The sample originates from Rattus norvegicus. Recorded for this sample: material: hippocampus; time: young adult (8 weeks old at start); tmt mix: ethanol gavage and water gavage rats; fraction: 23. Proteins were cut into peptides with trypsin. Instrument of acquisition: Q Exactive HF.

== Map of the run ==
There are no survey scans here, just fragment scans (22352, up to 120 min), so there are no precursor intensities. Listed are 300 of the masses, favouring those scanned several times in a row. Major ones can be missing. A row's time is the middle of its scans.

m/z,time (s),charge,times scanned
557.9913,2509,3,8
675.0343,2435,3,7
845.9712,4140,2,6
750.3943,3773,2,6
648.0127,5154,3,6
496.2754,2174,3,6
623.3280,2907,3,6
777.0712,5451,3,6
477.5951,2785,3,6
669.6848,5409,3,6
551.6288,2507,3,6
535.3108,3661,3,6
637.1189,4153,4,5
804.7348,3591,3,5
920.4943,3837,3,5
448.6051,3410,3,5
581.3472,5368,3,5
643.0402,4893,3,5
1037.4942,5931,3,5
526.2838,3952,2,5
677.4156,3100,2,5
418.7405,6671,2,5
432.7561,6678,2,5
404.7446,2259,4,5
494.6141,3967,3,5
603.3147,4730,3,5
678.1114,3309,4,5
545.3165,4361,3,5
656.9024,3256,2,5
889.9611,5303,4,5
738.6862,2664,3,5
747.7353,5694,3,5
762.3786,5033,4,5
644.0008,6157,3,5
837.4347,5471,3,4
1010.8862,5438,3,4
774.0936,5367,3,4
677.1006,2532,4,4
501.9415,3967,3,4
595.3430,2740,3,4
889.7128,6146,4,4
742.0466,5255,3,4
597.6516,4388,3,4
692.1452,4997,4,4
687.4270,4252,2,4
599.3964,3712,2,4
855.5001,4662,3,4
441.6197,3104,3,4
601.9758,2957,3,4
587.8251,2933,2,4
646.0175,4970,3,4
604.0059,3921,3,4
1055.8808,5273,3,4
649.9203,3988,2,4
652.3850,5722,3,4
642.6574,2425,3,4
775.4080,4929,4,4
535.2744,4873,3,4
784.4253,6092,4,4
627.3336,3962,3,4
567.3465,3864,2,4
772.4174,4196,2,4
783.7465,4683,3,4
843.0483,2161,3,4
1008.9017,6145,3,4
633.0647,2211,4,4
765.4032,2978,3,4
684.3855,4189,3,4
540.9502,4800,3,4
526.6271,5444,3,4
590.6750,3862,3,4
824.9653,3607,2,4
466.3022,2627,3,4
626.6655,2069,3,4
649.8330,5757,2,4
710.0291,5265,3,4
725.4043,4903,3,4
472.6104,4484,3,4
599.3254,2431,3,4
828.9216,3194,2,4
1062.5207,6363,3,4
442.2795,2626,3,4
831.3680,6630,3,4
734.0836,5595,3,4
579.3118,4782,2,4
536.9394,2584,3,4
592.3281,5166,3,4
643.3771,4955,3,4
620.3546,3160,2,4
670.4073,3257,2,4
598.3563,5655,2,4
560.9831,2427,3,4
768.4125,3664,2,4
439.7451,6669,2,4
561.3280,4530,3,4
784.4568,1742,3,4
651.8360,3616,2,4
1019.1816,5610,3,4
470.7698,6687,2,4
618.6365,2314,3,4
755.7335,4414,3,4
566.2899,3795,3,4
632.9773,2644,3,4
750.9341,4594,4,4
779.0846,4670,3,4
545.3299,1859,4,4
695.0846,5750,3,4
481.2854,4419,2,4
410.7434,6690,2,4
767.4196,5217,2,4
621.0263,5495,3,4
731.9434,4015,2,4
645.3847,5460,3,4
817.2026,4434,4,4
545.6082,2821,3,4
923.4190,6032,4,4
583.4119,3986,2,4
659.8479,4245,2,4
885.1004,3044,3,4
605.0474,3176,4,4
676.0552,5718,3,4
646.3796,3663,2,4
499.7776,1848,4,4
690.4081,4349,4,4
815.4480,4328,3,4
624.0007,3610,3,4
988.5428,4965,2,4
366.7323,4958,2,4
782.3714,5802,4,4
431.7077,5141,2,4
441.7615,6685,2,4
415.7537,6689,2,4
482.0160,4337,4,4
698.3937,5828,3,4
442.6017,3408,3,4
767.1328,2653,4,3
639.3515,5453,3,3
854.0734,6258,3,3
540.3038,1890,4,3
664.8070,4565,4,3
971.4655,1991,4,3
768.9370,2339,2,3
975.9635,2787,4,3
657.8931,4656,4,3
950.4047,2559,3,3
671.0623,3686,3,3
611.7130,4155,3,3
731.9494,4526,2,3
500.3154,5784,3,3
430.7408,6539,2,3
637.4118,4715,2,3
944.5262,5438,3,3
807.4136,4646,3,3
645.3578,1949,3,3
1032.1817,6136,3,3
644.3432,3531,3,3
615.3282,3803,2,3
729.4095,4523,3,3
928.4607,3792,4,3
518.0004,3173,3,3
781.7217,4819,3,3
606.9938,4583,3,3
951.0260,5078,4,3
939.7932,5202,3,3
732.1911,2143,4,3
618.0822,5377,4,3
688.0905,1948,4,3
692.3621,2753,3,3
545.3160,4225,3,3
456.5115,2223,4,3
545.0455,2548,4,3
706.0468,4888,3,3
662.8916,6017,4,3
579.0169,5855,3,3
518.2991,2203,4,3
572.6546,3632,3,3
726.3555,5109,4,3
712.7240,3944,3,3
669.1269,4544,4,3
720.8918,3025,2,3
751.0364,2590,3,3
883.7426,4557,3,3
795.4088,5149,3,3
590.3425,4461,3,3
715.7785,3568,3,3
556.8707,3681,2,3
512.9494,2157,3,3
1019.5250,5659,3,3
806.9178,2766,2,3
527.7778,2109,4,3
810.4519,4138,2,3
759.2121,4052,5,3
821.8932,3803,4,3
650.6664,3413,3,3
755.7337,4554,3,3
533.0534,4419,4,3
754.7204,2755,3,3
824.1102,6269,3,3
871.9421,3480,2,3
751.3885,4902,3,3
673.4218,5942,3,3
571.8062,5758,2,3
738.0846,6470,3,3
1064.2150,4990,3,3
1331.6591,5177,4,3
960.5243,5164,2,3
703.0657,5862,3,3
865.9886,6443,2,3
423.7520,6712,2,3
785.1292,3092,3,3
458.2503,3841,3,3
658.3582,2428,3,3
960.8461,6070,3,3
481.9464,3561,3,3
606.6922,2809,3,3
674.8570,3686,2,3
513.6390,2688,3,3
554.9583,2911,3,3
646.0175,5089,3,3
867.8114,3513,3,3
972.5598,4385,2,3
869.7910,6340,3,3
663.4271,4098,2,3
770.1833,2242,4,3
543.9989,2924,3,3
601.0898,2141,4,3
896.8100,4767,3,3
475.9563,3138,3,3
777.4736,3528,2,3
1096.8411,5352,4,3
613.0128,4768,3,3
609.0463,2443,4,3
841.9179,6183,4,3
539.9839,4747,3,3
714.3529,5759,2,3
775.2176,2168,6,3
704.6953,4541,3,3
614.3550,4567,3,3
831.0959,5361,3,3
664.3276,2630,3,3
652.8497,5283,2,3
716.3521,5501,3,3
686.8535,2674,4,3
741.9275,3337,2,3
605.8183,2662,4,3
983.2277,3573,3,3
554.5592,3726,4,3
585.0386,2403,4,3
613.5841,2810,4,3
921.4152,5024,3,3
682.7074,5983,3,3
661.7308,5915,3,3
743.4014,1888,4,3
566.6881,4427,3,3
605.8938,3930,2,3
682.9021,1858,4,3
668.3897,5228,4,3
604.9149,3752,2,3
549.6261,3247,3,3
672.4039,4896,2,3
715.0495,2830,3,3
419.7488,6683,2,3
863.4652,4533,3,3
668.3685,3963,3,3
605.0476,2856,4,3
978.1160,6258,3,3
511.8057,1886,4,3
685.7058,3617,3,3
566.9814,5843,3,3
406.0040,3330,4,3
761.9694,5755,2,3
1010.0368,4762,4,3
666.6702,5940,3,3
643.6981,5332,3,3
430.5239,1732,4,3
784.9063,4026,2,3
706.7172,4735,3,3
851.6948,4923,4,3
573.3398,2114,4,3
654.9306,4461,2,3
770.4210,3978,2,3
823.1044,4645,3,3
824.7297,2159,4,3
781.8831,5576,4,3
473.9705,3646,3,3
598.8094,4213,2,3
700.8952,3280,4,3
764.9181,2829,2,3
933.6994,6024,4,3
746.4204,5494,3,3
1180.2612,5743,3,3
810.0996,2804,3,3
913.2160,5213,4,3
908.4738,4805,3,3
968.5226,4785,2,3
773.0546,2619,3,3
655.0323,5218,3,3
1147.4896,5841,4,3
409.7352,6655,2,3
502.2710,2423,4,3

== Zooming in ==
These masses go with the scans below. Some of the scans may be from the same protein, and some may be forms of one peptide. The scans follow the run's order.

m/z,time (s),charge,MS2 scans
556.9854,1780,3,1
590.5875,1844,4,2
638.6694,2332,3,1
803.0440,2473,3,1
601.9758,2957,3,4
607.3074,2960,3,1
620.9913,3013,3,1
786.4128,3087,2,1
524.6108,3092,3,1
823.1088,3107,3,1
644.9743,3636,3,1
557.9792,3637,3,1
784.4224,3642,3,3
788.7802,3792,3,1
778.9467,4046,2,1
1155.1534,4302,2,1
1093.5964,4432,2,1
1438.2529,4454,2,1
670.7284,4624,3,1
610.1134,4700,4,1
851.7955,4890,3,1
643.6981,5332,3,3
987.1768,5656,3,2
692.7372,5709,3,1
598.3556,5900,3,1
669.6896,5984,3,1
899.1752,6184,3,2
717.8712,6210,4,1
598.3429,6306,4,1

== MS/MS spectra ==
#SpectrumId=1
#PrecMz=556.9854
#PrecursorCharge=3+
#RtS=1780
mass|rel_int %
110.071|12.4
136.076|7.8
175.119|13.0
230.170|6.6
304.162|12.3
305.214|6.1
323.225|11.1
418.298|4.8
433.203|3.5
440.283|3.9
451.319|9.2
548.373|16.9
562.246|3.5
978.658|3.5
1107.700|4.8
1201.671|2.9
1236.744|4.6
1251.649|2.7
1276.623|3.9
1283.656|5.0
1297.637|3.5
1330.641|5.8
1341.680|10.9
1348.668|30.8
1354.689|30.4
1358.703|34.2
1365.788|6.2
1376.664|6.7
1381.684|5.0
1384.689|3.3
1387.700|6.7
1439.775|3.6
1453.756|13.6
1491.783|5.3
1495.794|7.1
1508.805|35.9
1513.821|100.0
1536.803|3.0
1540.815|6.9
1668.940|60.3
Explained peaks: y1 (175.119); y2 (304.162); y3 (433.203); y4 (562.246); y7 (1251.649); b1 (418.298); b3 (978.658); b4 (1107.700); b5 (1236.744); b6 (1365.788); parent (1668.940); intact tag (305.214)
Potential peptides:
1. (+304.21)-LQK(+304.21)EEEER (90%)

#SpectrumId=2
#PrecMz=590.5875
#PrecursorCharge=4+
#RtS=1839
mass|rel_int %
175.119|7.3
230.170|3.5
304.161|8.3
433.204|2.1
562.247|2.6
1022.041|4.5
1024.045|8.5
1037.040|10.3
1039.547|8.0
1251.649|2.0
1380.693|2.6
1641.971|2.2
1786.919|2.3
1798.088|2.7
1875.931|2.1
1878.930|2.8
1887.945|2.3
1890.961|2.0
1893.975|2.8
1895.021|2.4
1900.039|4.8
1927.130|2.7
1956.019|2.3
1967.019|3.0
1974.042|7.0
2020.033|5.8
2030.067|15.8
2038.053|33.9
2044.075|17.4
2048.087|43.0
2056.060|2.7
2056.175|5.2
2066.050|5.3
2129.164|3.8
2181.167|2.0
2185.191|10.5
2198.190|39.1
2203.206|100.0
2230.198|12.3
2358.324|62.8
Explained peaks: y1 (175.119); y2 (304.161); y3 (433.204); y4 (562.247); y7 (1251.649); y8 (1380.693); b7 (1798.088); b8 (1927.130); b9 (2056.175)
Potential peptides:
1. (+304.21)-LK(+304.21)EEQK(+304.21)EEEER (90%)

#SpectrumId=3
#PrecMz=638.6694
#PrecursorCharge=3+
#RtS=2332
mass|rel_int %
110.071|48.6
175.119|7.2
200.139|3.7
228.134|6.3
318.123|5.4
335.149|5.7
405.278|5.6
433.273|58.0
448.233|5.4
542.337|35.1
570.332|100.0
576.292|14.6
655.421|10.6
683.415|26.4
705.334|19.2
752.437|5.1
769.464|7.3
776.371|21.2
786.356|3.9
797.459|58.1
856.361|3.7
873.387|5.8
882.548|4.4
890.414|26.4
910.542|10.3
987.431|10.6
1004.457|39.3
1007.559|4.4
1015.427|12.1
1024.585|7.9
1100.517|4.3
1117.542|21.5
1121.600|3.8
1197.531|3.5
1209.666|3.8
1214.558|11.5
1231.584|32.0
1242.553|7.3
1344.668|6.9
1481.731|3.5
Explained peaks: y1 (175.119); y2 (335.149); y3 (448.233); y4 (576.292); y5 (705.334); y6 (776.371); y7 (890.414); y8 (1004.457); y9 (1117.542); y10 (1231.584); y11 (1344.668); y12 (1481.731); b1 (433.273); b2 (570.332); b3 (683.415); b4 (797.459); b5 (910.542); b6 (1024.585); b8 (1209.666); y2-NH3 (318.123); y7-NH3 (873.387); y8-NH3 (987.431); y9-NH3 (1100.517); y10-NH3 (1214.558); b6-NH3 (1007.559); b7-NH3 (1121.600); a1 (405.278); a2 (542.337); a3 (655.421); a4 (769.464); a5 (882.548); int LN-CO (200.139); int LN (228.134); imm H (110.071)
Potential peptides:
1. (+304.21)-QHLNLNNAEQLC(+57.02)R (99%)

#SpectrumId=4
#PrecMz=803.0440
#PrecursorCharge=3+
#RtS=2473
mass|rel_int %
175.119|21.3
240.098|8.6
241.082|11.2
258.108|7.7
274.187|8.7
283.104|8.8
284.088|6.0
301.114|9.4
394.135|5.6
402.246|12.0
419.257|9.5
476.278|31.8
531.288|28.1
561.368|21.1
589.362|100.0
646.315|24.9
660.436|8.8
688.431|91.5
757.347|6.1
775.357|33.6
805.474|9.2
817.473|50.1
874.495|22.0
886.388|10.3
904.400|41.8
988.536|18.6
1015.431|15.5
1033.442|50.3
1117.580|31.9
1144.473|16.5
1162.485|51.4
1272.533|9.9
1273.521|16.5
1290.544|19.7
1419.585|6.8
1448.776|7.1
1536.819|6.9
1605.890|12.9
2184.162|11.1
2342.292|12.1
Explained peaks: y1 (175.119); y2 (274.187); y3 (402.246); y4 (531.288); y5 (646.315); y6 (775.357); y7 (904.400); y8 (1033.442); y9 (1162.485); y10 (1290.544); y11 (1419.585); b1 (419.257); b2 (476.278); b3 (589.362); b4 (688.431); b5 (817.473); b6 (874.495); b7 (988.536); b8 (1117.580); y6-H2O (757.347); y7-H2O (886.388); y8-H2O (1015.431); y9-H2O (1144.473); y10-H2O (1272.533); y10-NH3 (1273.521); a3 (561.368); a4 (660.436); int EQ-H2O (240.098); int EQ (258.108); int EGN-H2O (283.104); int EGN (301.114)
Potential peptides:
1. (+304.21)-NGLVEGNEQEEEEDEQVR (99%)

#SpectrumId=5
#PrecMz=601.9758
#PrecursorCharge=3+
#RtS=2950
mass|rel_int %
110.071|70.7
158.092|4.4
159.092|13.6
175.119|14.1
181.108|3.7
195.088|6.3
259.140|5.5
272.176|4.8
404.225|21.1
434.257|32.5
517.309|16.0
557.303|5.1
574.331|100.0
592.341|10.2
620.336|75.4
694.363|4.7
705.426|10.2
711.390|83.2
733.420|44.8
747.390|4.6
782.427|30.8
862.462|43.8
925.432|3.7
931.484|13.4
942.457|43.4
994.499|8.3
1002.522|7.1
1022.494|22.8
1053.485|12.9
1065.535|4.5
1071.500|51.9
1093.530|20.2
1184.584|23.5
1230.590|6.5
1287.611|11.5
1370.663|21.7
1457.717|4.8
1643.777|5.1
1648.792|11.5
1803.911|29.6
Explained peaks: y1 (175.119); y4 (404.225); y5 (517.309); y6 (574.331); y7 (711.390); y8 (782.427); y9 (942.457); y10 (1071.500); y11 (1184.584); y12 (1370.663); b1 (434.257); b2 (620.336); b3 (733.420); b4 (862.462); b5 (1022.494); b6 (1093.530); b7 (1230.590); b8 (1287.611); b10 (1457.717); y1-NH3 (158.092); y2-NH3 (259.140); y6-NH3 (557.303); y7-NH3 (694.363); y9-NH3 (925.432); y10-H2O (1053.485); a2 (592.341); a3 (705.426); a5 (994.499); a6 (1065.535); parent (1803.911); int HG (195.088); imm H (110.071); imm W (159.092)
Potential peptides:
1. (+304.21)-EWIEC(+57.02)AHGIGATR (99%)

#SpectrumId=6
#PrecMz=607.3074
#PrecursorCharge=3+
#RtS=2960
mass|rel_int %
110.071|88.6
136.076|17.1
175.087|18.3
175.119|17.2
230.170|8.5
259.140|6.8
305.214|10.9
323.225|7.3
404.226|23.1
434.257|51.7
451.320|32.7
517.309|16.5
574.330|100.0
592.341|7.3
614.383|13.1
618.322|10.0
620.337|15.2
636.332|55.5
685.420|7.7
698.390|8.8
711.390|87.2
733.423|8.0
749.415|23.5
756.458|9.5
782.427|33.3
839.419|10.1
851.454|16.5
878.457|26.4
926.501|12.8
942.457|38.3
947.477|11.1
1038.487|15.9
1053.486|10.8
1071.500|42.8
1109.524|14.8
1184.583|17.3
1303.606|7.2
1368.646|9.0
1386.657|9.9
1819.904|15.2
Compared with scan 5, the neutral mass is about 15.99 Da heavier. The peaks in common include that scan's y4, y5, y6, y7, y8, y9, y10 and y11. Moved by the same mass: scan 5's b2 to 636.332, b3 to 749.415, b4 to 878.457, b5 to 1038.487, b6 to 1109.524.
Explained peaks: y1 (175.119); y4 (404.226); y5 (517.309); y6 (574.330); y7 (711.390); y8 (782.427); y9 (942.457); y10 (1071.500); y11 (1184.583); y12 (1386.657); b1 (434.257); b2 (636.332); b3 (749.415); b4 (878.457); b5 (1038.487); b6 (1109.524); b8 (1303.606); y2-NH3 (259.140); y10-H2O (1053.486); y12-H2O (1368.646); b2-H2O (618.322); parent (1819.904); imm H (110.071); intact tag (305.214)
Potential peptides:
1. (+304.21)-EW(+15.99)IEC(+57.02)AHGIGATR (90%)

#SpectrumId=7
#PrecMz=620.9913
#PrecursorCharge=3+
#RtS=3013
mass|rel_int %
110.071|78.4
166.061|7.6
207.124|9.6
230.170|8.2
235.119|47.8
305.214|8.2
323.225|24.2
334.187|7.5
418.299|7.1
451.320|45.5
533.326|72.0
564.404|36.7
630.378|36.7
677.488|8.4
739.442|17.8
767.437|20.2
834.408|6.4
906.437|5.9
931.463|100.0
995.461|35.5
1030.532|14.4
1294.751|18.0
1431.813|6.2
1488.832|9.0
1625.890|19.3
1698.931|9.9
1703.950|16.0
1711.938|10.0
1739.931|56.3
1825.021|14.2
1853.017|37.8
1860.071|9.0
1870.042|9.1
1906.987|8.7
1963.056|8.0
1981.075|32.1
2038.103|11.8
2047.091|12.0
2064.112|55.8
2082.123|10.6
Explained peaks: y8 (995.461); b1 (418.299); b2 (533.326); b3 (630.378); b4 (767.437); y7-CH4SO (834.408); y8-CH4SO (931.463); y9-CH4SO (1030.532); a4 (739.442); int PHV (334.187); imm H (110.071); intact tag (305.214)
Potential peptides:
1. (+304.21)-IDPHVPNEM(+15.99)LYGR (90%)

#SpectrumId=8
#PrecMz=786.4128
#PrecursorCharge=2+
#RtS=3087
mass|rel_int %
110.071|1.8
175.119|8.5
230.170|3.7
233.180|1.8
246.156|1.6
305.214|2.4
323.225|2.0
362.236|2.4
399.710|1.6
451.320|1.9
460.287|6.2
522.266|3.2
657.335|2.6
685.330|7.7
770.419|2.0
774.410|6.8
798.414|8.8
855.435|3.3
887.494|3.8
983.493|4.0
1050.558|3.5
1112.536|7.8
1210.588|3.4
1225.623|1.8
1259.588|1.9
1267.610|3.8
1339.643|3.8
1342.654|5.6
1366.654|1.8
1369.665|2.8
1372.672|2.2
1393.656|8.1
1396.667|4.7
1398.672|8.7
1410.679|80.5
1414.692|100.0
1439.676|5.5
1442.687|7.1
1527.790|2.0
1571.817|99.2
Explained peaks: y1 (175.119); y2 (246.156); y4 (460.287); y7 (774.410); y8 (887.494); y9 (1050.558); y10 (1210.588); b1 (362.236); b2 (522.266); b3 (685.330); b4 (798.414); b5 (855.435); b6 (983.493); b7 (1112.536); b8 (1225.623); a3 (657.335); a4 (770.419); parent (1571.817); intact tag (305.214)
Potential peptides:
1. (+304.21)-GC(+57.02)YIGQELTAR (99%)

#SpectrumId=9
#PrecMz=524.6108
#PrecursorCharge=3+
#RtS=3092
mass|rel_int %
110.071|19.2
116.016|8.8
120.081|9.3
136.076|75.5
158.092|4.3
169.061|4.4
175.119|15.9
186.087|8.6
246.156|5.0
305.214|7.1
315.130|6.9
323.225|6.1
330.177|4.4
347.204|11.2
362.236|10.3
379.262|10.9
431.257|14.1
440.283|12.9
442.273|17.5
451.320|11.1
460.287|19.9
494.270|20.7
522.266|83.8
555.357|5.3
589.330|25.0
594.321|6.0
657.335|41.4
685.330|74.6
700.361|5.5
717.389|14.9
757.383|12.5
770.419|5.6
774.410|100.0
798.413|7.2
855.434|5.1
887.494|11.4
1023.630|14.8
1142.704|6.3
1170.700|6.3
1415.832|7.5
Same neutral mass as scan 8, at another charge and at about the same time. Recurring here: that scan's b3, b4, b5, y1, y2, y4, y7 and y8.
Explained peaks: y1 (175.119); y2 (246.156); y3 (347.204); y4 (460.287); y5 (589.330); y6 (717.389); y7 (774.410); y8 (887.494); b1 (362.236); b2 (522.266); b3 (685.330); b4 (798.413); b5 (855.434); y1-NH3 (158.092); y3-NH3 (330.177); y4-H2O (442.273); y6-NH3 (700.361); y7-NH3 (757.383); a2 (494.270); a3 (657.335); a4 (770.419); int GQ (186.087); int GQE (315.130); imm Y (136.076); intact tag (305.214)
Potential peptides:
1. (+304.21)-GC(+57.02)YIGQELTAR (99%)

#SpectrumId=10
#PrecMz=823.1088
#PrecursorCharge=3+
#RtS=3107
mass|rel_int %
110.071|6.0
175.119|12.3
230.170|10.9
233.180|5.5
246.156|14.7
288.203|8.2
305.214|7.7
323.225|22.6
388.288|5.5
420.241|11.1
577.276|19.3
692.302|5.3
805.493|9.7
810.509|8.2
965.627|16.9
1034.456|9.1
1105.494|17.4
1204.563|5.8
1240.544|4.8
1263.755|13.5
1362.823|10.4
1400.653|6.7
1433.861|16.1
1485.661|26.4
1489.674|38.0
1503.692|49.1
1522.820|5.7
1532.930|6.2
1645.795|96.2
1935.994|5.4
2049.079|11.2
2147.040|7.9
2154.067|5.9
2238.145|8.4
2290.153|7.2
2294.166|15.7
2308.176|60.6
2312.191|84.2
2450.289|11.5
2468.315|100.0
Explained peaks: y1 (175.119); y2 (288.203); y4 (577.276); y5 (692.302); y8 (1034.456); y9 (1105.494); y10 (1204.563); b1 (420.241); b3 (965.627); b6 (1263.755); b7 (1362.823); b8 (1433.861); b9 (1532.930); y13-NH3 (1485.661); intact tag (305.214)
Potential peptides:
1. (+304.21)-DLK(+304.21)PSNVAVNEDC(+57.02)ELR (99%)

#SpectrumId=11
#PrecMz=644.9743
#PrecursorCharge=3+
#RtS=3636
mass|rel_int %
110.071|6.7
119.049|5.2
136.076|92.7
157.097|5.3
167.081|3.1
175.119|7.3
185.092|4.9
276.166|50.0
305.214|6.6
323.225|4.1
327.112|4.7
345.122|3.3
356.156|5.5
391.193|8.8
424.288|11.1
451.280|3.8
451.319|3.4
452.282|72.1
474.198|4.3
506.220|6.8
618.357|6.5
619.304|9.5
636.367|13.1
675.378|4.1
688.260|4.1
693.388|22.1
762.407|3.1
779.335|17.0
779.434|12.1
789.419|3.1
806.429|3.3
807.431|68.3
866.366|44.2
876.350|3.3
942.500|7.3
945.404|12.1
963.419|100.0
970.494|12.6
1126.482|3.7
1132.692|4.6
Explained peaks: y1 (175.119); y2 (276.166); y3 (391.193); y4 (506.220); y5 (619.304); y6 (779.335); y7 (866.366); y8 (963.419); y9 (1126.482); b1 (452.282); b3 (636.367); b4 (693.388); b5 (807.431); b6 (970.494); y8-H2O (945.404); b3-H2O (618.357); b4-H2O (675.378); b5-H2O (789.419); a1 (424.288); a5 (779.434); a6 (942.500); int PS-CO (157.097); int PS-H2O (167.081); int PS (185.092); int PSC(+57.02)-H2O (327.112); int PSC(+57.02) (345.122); int PSGN (356.156); int PSC(+57.02)LDD (688.260); imm Y (136.076); intact tag (305.214)
Potential peptides:
1. (+304.21)-FPSGNYPSC(+57.02)LDDTR (99%)

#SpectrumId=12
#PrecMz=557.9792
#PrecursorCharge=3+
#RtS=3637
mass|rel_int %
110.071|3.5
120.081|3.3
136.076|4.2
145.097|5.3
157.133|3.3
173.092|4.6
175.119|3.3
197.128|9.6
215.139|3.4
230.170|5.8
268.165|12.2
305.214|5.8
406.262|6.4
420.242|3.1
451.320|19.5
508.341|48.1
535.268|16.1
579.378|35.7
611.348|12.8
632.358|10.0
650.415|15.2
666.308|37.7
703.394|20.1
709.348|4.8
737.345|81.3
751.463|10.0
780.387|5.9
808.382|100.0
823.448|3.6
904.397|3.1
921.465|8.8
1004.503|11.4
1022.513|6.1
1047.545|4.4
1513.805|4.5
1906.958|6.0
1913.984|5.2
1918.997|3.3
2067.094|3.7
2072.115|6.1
Explained peaks: y1 (451.320); y2 (508.341); y3 (579.378); y4 (650.415); y5 (751.463); b1 (420.242); b2 (535.268); b3 (666.308); b4 (737.345); b5 (808.382); b6 (921.465); b7 (1022.513); b7-H2O (1004.503); a4 (709.348); a5 (780.387); int TA-CO (145.097); int TA (173.092); int LT-H2O (197.128); int LT (215.139); intact tag (305.214)
Potential peptides:
1. (+304.21)-N(+0.98)DMAALTAAGK(+304.21) (99%)

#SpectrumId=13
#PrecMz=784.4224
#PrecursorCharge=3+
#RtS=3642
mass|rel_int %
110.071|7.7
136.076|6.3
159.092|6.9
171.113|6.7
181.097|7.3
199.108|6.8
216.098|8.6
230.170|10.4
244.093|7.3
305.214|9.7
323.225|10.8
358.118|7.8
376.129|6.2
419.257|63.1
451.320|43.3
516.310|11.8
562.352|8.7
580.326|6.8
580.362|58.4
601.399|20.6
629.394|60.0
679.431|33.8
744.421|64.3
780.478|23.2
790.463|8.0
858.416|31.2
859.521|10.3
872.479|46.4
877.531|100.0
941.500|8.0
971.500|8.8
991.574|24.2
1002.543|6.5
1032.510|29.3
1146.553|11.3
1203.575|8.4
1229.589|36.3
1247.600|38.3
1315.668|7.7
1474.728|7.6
Explained peaks: y1 (451.320); y2 (580.362); y3 (679.431); y4 (780.478); y5 (877.531); y6 (991.574); b1 (419.257); b2 (516.310); b3 (629.394); b4 (744.421); b5 (872.479); b6 (1032.510); b7 (1146.553); b8 (1247.600); b10 (1474.728); y2-H2O (562.352); y5-H2O (859.521); b8-H2O (1229.589); a3 (601.399); int PT-CO (171.113); int PT-H2O (181.097); int PT (199.108); int NT (216.098); int DQ (244.093); int C(+57.02)NT-H2O (358.118); int C(+57.02)NT (376.129); intact tag (305.214)
Potential peptides:
1. (+304.21)-NPIDQC(+57.02)NTLNPTVEK(+304.21) (99%)

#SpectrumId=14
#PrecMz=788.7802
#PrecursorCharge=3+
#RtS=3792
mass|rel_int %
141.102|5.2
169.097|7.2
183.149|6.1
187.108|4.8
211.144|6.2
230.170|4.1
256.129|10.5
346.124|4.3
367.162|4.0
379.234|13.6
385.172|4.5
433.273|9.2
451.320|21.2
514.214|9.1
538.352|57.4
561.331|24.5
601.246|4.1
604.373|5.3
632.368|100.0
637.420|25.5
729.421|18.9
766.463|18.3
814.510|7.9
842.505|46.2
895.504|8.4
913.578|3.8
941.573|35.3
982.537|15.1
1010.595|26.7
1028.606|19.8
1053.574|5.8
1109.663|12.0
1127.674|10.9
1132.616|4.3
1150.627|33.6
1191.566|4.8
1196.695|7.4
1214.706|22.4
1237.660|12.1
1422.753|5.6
Explained peaks: y1 (451.320); y2 (538.352); y3 (637.420); y4 (766.463); y5 (895.504); y6 (982.537); y7 (1053.574); y8 (1150.627); y9 (1237.660); b1 (433.273); b2 (561.331); b3 (632.368); b4 (729.421); b5 (842.505); b6 (941.573); b7 (1028.606); b8 (1127.674); b9 (1214.706); y8-H2O (1132.616); b7-H2O (1010.595); b8-H2O (1109.663); b9-H2O (1196.695); a3 (604.373); a5 (814.510); a6 (913.578); int AP-CO (141.102); int AP (169.097); int PL-CO (183.149); int VS (187.108); int PL (211.144); int SPA (256.129); int SEE (346.124); int PASE (385.172); int PASEE (514.214)
Potential peptides:
1. (+304.21)-QQAPLVSVSPASEEVSK(+304.21) (99%)

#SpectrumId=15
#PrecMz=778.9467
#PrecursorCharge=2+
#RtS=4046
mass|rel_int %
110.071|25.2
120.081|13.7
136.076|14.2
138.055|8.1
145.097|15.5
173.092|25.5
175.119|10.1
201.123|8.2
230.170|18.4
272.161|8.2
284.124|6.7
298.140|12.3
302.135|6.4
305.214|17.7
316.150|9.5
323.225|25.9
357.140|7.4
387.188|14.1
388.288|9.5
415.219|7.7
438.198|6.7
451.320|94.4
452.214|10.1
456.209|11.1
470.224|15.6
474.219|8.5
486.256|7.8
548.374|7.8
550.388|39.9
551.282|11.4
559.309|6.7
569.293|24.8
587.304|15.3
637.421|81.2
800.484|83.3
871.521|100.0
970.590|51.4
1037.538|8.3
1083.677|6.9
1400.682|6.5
Explained peaks: y1 (451.320); y2 (550.388); y3 (637.421); y4 (800.484); y5 (871.521); y6 (970.590); y7 (1083.677); b2 (173.092); b3 (272.161); b4 (387.188); b5 (474.219); b6 (587.304); b5-H2O (456.209); b6-H2O (569.293); a2 (145.097); a6 (559.309); int SL (201.123); int VDS-H2O (284.124); int DSL-H2O (298.140); int VDS (302.135); int DSL (316.150); int VDSL (415.219); imm Y (136.076); intact tag (305.214)
Potential peptides:
1. TAVDSLVAYSVK(+304.21) (99%)

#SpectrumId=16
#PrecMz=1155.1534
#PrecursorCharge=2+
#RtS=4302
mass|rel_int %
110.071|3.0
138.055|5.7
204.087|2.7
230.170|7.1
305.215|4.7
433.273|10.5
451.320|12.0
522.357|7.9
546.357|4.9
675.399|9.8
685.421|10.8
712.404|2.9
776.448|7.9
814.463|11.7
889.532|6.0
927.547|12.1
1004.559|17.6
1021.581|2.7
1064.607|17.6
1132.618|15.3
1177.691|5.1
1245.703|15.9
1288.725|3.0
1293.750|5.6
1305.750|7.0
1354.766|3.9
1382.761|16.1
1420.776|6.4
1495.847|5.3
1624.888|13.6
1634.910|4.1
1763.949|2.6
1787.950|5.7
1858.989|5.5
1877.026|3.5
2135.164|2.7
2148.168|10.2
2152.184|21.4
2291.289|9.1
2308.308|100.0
Explained peaks: y1 (451.320); y2 (522.357); y3 (685.421); y4 (814.463); y5 (927.547); y6 (1064.607); y7 (1177.691); y8 (1305.750); y9 (1420.776); y11 (1634.910); y12 (1763.949); y13 (1877.026); b1 (433.273); b2 (546.357); b3 (675.399); b4 (776.448); b5 (889.532); b6 (1004.559); b7 (1132.618); b8 (1245.703); b9 (1382.761); b10 (1495.847); b11 (1624.888); b12 (1787.950); b13 (1858.989); y8-NH3 (1288.725); a9 (1354.766); imm H (110.071); intact tag (305.215)
Potential peptides:
1. (+304.21)-QLETIDQLHLEYAK(+304.21) (99%)

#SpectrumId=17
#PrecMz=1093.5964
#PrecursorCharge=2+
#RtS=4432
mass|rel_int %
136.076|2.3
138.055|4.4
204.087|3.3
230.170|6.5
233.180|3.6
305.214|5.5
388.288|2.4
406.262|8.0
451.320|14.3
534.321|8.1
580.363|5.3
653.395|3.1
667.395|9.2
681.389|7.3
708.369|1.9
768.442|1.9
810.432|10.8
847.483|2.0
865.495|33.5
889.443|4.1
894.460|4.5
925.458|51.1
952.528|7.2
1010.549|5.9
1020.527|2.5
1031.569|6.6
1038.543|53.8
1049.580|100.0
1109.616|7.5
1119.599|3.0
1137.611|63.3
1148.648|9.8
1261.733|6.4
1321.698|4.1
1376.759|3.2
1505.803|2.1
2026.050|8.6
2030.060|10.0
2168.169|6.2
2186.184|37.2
Explained peaks: y1 (451.320); y2 (580.363); y3 (667.395); y4 (768.442); y5 (865.495); y6 (952.528); y7 (1049.580); y8 (1148.648); y9 (1261.733); y10 (1376.759); y11 (1505.803); b1 (406.262); b2 (534.321); b3 (681.389); b4 (810.432); b5 (925.458); b6 (1038.543); b7 (1137.611); b9 (1321.698); y5-H2O (847.483); y7-H2O (1031.569); b6-H2O (1020.527); b7-H2O (1119.599); a3 (653.395); a6 (1010.549); a7 (1109.616); parent (2186.184); intact tag (305.214)
Potential peptides:
1. (+304.21)-TQFEDLVPSPTSEK(+304.21) (99%)

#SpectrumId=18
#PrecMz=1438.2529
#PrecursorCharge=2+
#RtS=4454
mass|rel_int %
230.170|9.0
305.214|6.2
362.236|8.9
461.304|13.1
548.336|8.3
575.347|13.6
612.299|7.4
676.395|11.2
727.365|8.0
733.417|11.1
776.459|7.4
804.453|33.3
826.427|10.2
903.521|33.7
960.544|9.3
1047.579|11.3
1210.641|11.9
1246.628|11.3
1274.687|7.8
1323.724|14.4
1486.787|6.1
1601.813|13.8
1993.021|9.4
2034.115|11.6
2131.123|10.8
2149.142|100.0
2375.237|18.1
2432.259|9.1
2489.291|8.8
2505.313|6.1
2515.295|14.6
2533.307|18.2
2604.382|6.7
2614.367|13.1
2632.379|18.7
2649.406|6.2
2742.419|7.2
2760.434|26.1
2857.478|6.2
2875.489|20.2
Explained peaks: y7 (727.365); y9 (1274.687); b1 (362.236); b2 (461.304); b3 (575.347); b4 (676.395); b5 (733.417); b6 (804.453); b7 (903.521); b8 (960.544); b9 (1047.579); b10 (1210.641); b11 (1323.724); b12 (1486.787); b13 (1601.813); b14 (2034.115); b15 (2149.142); b17 (2375.237); b18 (2432.259); b19 (2533.307); b20 (2632.379); b21 (2760.434); y6-H2O (612.299); b15-H2O (2131.123); b19-H2O (2515.295); b20-H2O (2614.367); b21-H2O (2742.419); a6 (776.459); a19 (2505.313); a20 (2604.382); parent (2875.489); int DK(+304.21) (548.336); int YDK(+304.21)D (826.427); intact tag (305.214)
Potential peptides:
1. (+304.21)-GVNTGAVGSYIYDK(+304.21)DPEGTVQP (99%)

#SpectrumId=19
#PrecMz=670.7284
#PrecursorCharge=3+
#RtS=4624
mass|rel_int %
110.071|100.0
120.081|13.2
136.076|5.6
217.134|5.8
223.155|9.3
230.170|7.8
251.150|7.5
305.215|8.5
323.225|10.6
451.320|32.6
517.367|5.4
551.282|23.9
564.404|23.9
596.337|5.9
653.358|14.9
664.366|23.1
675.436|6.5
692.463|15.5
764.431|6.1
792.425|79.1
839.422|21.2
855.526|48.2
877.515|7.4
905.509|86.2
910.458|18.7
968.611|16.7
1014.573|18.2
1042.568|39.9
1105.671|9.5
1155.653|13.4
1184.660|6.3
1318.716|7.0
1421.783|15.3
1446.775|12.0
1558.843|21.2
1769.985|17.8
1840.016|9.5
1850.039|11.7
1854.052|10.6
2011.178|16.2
Explained peaks: y1 (451.320); y2 (564.404); y3 (692.463); y4 (855.526); y5 (968.611); y6 (1105.671); b2 (551.282); b3 (664.366); b4 (792.425); b5 (905.509); b6 (1042.568); b7 (1155.653); b8 (1318.716); b9 (1446.775); y3-NH3 (675.436); a4 (764.431); a5 (877.515); a6 (1014.573); int LH-CO (223.155); int LH (251.150); imm H (110.071); imm Y (136.076); intact tag (305.215)
Potential peptides:
1. (+304.21)-MDLQLHIYQLK(+304.21) (99%)

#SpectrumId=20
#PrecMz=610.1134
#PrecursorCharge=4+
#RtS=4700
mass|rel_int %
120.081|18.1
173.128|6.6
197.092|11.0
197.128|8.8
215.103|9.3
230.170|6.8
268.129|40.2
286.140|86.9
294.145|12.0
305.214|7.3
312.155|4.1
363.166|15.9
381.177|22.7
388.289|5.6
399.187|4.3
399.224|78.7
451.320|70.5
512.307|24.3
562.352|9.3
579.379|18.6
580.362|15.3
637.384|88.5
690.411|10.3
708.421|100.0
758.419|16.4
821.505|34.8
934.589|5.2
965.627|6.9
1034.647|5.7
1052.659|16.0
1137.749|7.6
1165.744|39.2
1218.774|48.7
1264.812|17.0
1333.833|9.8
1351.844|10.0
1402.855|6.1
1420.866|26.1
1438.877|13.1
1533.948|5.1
Explained peaks: y1 (451.320); y3 (758.419); b3 (965.627); b4 (1052.659); b5 (1165.744); b6 (1264.812); b7 (1351.844); b8 (1438.877); b4-H2O (1034.647); b7-H2O (1333.833); b8-H2O (1420.866); b9-H2O (1533.948); a5 (1137.749); imm F (120.081); intact tag (305.214)
Potential peptides:
1. (+304.21)-LK(+304.21)DSLVSSLQFC(+57.02)K(+304.21) (99%)

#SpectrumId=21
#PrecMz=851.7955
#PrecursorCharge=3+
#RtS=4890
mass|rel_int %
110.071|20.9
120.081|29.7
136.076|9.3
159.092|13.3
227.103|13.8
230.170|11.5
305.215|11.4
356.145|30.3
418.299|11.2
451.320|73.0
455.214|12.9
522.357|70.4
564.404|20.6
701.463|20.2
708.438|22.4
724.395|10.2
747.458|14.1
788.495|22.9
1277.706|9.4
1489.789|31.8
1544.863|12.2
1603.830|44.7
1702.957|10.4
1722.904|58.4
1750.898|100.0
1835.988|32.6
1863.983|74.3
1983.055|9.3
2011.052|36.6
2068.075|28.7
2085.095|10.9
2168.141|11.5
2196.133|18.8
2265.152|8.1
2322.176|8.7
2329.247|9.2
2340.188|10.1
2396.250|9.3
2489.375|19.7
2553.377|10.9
Explained peaks: y1 (451.320); y2 (564.404); y3 (701.463); y4 (788.495); y11 (1544.863); b1 (418.299); b4 (747.458); parent (2553.377); imm H (110.071); intact tag (305.215)
Potential peptides:
1. (+304.21)-ISIEM(+15.99)N(+0.98)GTLEDQLSHLK(+304.21) (85%)

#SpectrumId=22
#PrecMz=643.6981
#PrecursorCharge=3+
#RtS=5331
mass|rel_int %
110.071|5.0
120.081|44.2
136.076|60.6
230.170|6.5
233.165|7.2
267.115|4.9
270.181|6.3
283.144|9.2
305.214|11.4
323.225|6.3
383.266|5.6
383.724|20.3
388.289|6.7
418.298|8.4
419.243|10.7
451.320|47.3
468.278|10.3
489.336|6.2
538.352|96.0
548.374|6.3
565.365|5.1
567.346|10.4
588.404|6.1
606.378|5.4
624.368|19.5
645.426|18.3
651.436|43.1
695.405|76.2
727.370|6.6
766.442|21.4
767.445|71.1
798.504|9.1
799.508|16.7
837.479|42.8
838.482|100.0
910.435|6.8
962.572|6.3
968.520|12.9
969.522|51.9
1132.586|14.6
Explained peaks: y1 (451.320); y2 (538.352); y3 (651.436); y4 (798.504); b1 (468.278); b2 (567.346); b3 (624.368); b4 (695.405); b5 (766.442); b6 (837.479); b7 (968.520); imm F (120.081); imm Y (136.076); intact tag (305.214)
Potential peptides:
1. (+304.21)-YVGAAAMYFISK(+304.21) (99%)

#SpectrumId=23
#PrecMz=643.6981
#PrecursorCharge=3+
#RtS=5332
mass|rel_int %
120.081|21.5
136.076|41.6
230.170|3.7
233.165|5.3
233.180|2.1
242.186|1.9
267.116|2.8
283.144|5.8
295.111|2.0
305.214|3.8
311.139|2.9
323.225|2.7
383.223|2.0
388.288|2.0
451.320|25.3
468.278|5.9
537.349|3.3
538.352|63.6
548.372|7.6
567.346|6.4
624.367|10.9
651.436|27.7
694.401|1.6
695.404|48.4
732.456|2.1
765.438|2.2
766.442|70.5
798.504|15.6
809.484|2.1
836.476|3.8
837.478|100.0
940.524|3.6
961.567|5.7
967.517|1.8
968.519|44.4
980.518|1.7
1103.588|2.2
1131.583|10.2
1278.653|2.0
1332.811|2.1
The same precursor as scan 22 and at about the same time. Shared peaks include scan 22's b4, b5, b6, b7, y1, y2, y3 and y4.
Explained peaks: y1 (451.320); y2 (538.352); y3 (651.436); y4 (798.504); y5 (961.567); b1 (468.278); b2 (567.346); b3 (624.367); b4 (695.404); b5 (766.442); b6 (837.478); b7 (968.519); b8 (1131.583); b9 (1278.653); a6 (809.484); a7 (940.524); a8 (1103.588); int MY-CO (267.116); int YF-CO (283.144); int MY (295.111); int YF (311.139); imm F (120.081); imm Y (136.076); intact tag (305.214)
Potential peptides:
1. (+304.21)-YVGAAAMYFISK(+304.21) (99%)

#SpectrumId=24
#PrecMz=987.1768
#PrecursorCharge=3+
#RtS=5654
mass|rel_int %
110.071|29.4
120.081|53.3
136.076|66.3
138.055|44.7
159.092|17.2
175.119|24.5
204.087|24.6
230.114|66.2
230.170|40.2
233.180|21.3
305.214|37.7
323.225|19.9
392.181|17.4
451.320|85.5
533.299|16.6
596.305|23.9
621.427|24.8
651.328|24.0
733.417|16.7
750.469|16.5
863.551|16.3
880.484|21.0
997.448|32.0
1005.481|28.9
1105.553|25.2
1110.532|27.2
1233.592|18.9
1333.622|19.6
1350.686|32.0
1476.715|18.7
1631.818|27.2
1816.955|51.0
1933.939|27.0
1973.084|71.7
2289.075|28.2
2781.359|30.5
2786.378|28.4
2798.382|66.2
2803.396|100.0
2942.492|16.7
Explained peaks: y1 (451.320); b2 (533.299); b4 (733.417); b5 (880.484); b12 (1631.818); b15 (1933.939); imm F (120.081); intact tag (305.214)
Potential peptides:
1. (+304.21)-NNLSFIETSALDSTNVEEAFK(+304.21) and a sodium ion in place of a proton (+21.982 Da), position not fixed by the fragments (40%)

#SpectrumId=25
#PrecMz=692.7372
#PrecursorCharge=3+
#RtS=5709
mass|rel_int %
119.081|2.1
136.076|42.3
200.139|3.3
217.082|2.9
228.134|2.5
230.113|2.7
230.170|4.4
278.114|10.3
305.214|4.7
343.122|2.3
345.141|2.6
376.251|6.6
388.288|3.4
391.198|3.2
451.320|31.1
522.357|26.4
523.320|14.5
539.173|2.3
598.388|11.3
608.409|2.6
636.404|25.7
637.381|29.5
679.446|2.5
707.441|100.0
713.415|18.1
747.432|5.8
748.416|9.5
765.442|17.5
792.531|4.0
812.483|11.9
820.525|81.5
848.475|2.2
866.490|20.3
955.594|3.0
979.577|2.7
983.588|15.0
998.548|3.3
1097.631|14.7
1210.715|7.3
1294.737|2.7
Explained peaks: y1 (451.320); y2 (522.357); y3 (637.381); y4 (765.442); y5 (866.490); y6 (979.577); b1 (376.251); b2 (523.320); b3 (636.404); b4 (707.441); b5 (820.525); b6 (983.588); b7 (1097.631); b8 (1210.715); y4-H2O (747.432); y4-NH3 (748.416); y5-H2O (848.475); b9-NH3 (1294.737); a3 (608.409); a4 (679.446); a5 (792.531); a6 (955.594); int NL-CO (200.139); int NL (228.134); int TQ (230.113); int YN (278.114); int TQD (345.141); int LYN (391.198); imm Y (136.076); intact tag (305.214)
Potential peptides:
1. (+304.21)-AFLALYNLTQDAK(+304.21) (99%)

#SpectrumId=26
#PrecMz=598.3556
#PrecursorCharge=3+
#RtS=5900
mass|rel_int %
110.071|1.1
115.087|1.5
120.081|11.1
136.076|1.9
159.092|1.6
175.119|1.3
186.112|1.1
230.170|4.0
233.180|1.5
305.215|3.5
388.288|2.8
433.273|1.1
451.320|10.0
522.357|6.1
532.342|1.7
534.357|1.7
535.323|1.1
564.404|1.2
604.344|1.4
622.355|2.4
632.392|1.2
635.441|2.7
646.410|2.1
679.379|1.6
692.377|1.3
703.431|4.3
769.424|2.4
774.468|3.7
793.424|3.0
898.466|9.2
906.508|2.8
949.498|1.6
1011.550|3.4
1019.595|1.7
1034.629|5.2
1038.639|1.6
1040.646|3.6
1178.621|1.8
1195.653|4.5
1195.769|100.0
Explained peaks: y1 (451.320); y2 (522.357); y3 (635.441); b2 (535.323); b3 (622.355); b4 (769.424); b5 (898.466); b6 (1011.550); b3-H2O (604.344); imm F (120.081); intact tag (305.215)
Potential peptides:
1. (+304.21)-MVSFELFLAK(+304.21) (99%)

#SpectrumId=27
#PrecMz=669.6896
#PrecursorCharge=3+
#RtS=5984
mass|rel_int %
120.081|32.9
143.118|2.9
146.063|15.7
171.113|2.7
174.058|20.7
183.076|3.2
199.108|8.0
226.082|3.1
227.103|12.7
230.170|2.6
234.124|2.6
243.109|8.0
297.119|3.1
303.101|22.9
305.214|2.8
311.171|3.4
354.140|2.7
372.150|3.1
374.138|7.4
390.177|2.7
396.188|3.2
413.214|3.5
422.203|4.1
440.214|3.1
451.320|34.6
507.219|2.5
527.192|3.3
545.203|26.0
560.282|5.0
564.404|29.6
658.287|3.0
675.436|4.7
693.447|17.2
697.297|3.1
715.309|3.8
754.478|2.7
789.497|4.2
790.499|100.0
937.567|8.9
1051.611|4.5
Explained peaks: y1 (451.320); y2 (564.404); y3 (693.447); y4 (790.499); y5 (937.567); y6 (1051.611); b1 (174.058); b2 (303.101); b3 (374.138); b5 (545.203); b6 (658.287); b7 (715.309); y3-H2O (675.436); b5-H2O (527.192); b7-H2O (697.297); a1 (146.063); int GL-CO (143.118); int GL (171.113); int PE-CO (199.108); int PE (227.103); int QN (243.109); int EANG (372.150); int QNF (390.177); int GLQN (413.214); imm F (120.081); intact tag (305.214)
Potential peptides:
1. (+42.01)-MEANGLGLQNFPELK(+304.21) (99%)

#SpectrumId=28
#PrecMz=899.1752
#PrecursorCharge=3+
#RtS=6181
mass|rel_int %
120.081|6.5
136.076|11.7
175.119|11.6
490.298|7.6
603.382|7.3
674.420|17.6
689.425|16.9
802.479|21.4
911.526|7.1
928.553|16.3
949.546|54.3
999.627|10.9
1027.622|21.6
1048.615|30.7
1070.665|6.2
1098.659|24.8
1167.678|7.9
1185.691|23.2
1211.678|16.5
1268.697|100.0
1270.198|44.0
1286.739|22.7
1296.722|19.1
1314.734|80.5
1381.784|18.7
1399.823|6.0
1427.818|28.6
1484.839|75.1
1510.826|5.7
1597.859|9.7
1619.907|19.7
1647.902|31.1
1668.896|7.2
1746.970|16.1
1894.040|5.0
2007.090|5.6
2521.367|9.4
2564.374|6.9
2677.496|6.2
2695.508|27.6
Explained peaks: y1 (175.119); y4 (490.298); y5 (603.382); y6 (674.420); y7 (802.479); y8 (949.546); y9 (1048.615); y10 (1211.678); y11 (1268.697); y12 (1381.784); y13 (1510.826); y14 (1597.859); y15 (1668.896); y19 (2007.090); b3 (689.425); b6 (928.553); b7 (1027.622); b8 (1098.659); b9 (1185.691); b10 (1314.734); b11 (1427.818); b12 (1484.839); b13 (1647.902); b14 (1746.970); b15 (1894.040); b6-NH3 (911.526); b9-H2O (1167.678); b10-H2O (1296.722); a7 (999.627); a8 (1070.665); a10 (1286.739); a11 (1399.823); a13 (1619.907); parent (2695.508); imm F (120.081); imm Y (136.076)
Potential peptides:
1. (+304.21)-LRDPAAVASELGYVFQAITLTR (99%)

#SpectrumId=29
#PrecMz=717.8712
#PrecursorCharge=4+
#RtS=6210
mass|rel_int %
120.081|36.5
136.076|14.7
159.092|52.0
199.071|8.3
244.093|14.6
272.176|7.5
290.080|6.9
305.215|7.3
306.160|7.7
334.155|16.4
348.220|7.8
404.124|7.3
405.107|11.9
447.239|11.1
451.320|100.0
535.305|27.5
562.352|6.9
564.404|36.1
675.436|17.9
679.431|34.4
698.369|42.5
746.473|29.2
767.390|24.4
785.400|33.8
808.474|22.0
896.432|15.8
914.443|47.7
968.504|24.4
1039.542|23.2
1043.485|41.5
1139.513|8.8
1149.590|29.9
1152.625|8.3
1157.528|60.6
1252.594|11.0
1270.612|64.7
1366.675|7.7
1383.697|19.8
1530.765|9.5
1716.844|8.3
Explained peaks: y1 (451.320); y2 (564.404); y3 (679.431); y4 (808.474); y5 (968.504); y6 (1039.542); y7 (1152.625); b2 (535.305); b3 (698.369); b4 (785.400); b5 (914.443); b6 (1043.485); b7 (1157.528); b8 (1270.612); b9 (1383.697); b10 (1530.765); b11 (1716.844); b4-H2O (767.390); b5-H2O (896.432); b7-H2O (1139.513); b8-H2O (1252.594); b9-NH3 (1366.675); int EN (244.093); int C(+57.02)E (290.080); int FW-CO (306.160); int FW (334.155); int C(+57.02)ED (405.107); int LFW (447.239); imm F (120.081); imm Y (136.076); imm W (159.092); intact tag (305.215)
Potential peptides:
1. (+304.21)-TEYSEENLLFWLAC(+57.02)EDLK(+304.21) (99%)

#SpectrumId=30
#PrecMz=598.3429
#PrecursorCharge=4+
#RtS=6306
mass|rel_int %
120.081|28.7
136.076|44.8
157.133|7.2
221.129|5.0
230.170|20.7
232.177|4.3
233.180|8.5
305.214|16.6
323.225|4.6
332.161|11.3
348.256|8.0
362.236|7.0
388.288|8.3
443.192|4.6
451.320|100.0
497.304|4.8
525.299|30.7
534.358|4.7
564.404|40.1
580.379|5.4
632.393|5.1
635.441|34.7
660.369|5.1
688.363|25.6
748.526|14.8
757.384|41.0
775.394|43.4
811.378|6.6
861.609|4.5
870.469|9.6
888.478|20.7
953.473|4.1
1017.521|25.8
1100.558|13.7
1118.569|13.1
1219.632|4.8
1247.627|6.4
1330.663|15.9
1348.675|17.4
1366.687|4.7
Explained peaks: y1 (451.320); y2 (564.404); y3 (635.441); y4 (748.526); y5 (861.609); b1 (362.236); b2 (525.299); b3 (688.363); b4 (775.394); b5 (888.478); b6 (1017.521); b7 (1118.569); b9 (1366.687); b4-H2O (757.384); b5-H2O (870.469); b7-H2O (1100.558); b8-H2O (1247.627); b9-H2O (1348.675); a2 (497.304); a3 (660.369); imm F (120.081); imm Y (136.076); intact tag (305.214)
Potential peptides:
1. (+304.21)-GYYSLETFTYLLALK(+304.21) (99%)

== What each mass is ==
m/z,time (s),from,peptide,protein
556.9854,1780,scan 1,(+304.21)-LQK(+304.21)EEEER,Cadps
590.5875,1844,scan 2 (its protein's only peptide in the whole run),(+304.21)-LK(+304.21)EEQK(+304.21)EEEER,Ddrgk1 (rests on one peptide)
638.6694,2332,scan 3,(+304.21)-QHLNLNNAEQLC(+57.02)R,Abhd16a
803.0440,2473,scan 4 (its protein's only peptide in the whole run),(+304.21)-NGLVEGNEQEEEEDEQVR,Naa30 (rests on one peptide)
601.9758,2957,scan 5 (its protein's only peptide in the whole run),(+304.21)-EWIEC(+57.02)AHGIGATR,NADH dehydrogenase [ubiquinone] iron-sulfur protein 5 (A6IS32) (rests on one peptide)
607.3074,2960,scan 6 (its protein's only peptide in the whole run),(+304.21)-EW(+15.99)IEC(+57.02)AHGIGATR,NADH dehydrogenase [ubiquinone] iron-sulfur protein 5 (A6IS32) (rests on one peptide)
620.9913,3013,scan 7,(+304.21)-IDPHVPNEM(+15.99)LYGR,Lancl1
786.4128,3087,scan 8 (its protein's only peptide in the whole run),(+304.21)-GC(+57.02)YIGQELTAR,Iba57 (rests on one peptide)
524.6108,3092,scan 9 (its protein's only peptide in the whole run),(+304.21)-GC(+57.02)YIGQELTAR,Iba57 (rests on one peptide)
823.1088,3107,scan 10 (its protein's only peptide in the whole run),(+304.21)-DLK(+304.21)PSNVAVNEDC(+57.02)ELR,Mapk11 (rests on one peptide)
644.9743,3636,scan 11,(+304.21)-FPSGNYPSC(+57.02)LDDTR,Lancl1
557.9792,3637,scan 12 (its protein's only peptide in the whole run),(+304.21)-N(+0.98)DMAALTAAGK(+304.21),Atp5f1c (rests on one peptide)
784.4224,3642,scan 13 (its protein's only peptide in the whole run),(+304.21)-NPIDQC(+57.02)NTLNPTVEK(+304.21),Cnih1 (rests on one peptide)
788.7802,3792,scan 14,(+304.21)-QQAPLVSVSPASEEVSK(+304.21),Arfgef1
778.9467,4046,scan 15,TAVDSLVAYSVK(+304.21),Ckap4
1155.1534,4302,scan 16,(+304.21)-QLETIDQLHLEYAK(+304.21),Actn4
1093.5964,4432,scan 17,(+304.21)-TQFEDLVPSPTSEK(+304.21),Dtna
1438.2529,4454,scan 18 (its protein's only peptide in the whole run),(+304.21)-GVNTGAVGSYIYDK(+304.21)DPEGTVQP,Crip2 (rests on one peptide)
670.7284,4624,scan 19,(+304.21)-MDLQLHIYQLK(+304.21),Cadps
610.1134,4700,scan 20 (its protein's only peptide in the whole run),(+304.21)-LK(+304.21)DSLVSSLQFC(+57.02)K(+304.21),Cpsf2 (rests on one peptide)
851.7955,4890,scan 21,(+304.21)-ISIEM(+15.99)N(+0.98)GTLEDQLSHLK(+304.21),Actn4
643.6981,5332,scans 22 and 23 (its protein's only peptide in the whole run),(+304.21)-YVGAAAMYFISK(+304.21),Ptges2 (rests on one peptide)
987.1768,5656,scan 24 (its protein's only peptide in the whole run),"(+304.21)-NNLSFIETSALDSTNVEEAFK(+304.21), carrying a sodium ion in place of a proton (+21.982 Da) at an undetermined site (only a guess)","Rab11b, if the peptide is right (rests on one peptide)"
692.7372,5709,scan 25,(+304.21)-AFLALYNLTQDAK(+304.21),Lancl1
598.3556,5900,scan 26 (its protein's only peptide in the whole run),(+304.21)-MVSFELFLAK(+304.21),Spata2 (rests on one peptide)
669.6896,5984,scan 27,(+42.01)-MEANGLGLQNFPELK(+304.21),Urod
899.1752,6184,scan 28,(+304.21)-LRDPAAVASELGYVFQAITLTR,Urod
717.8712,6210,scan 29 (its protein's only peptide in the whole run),(+304.21)-TEYSEENLLFWLAC(+57.02)EDLK(+304.21),Rgs17 (rests on one peptide)
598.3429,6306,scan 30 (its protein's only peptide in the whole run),(+304.21)-GYYSLETFTYLLALK(+304.21),Ppp6c (rests on one peptide)

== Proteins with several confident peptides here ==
- Scans 1 and 19: 2 peptides of Calcium-dependent secretion activator 1 (Cadps, Q62717). These scans cover residues 106-113 and 1213-1223 of its 1289 residues.
- Scans 7, 11 and 25: 3 peptides of Glutathione S-transferase LANCL1 (Lancl1, Q9QX69). These scans cover residues 143-155, 256-269 and 331-343 of its 399 residues.
- Scans 16 and 21: 2 peptides of Alpha-actinin-4 (Actn4, Q9QXQ0). These scans cover residues 522-535 and 675-691 of its 911 residues.
- Scans 27 and 28: 2 peptides of Uroporphyrinogen decarboxylase (Urod, A0A9K3Y7K6). These scans cover residues 1-15 and 121-142 of its 367 residues.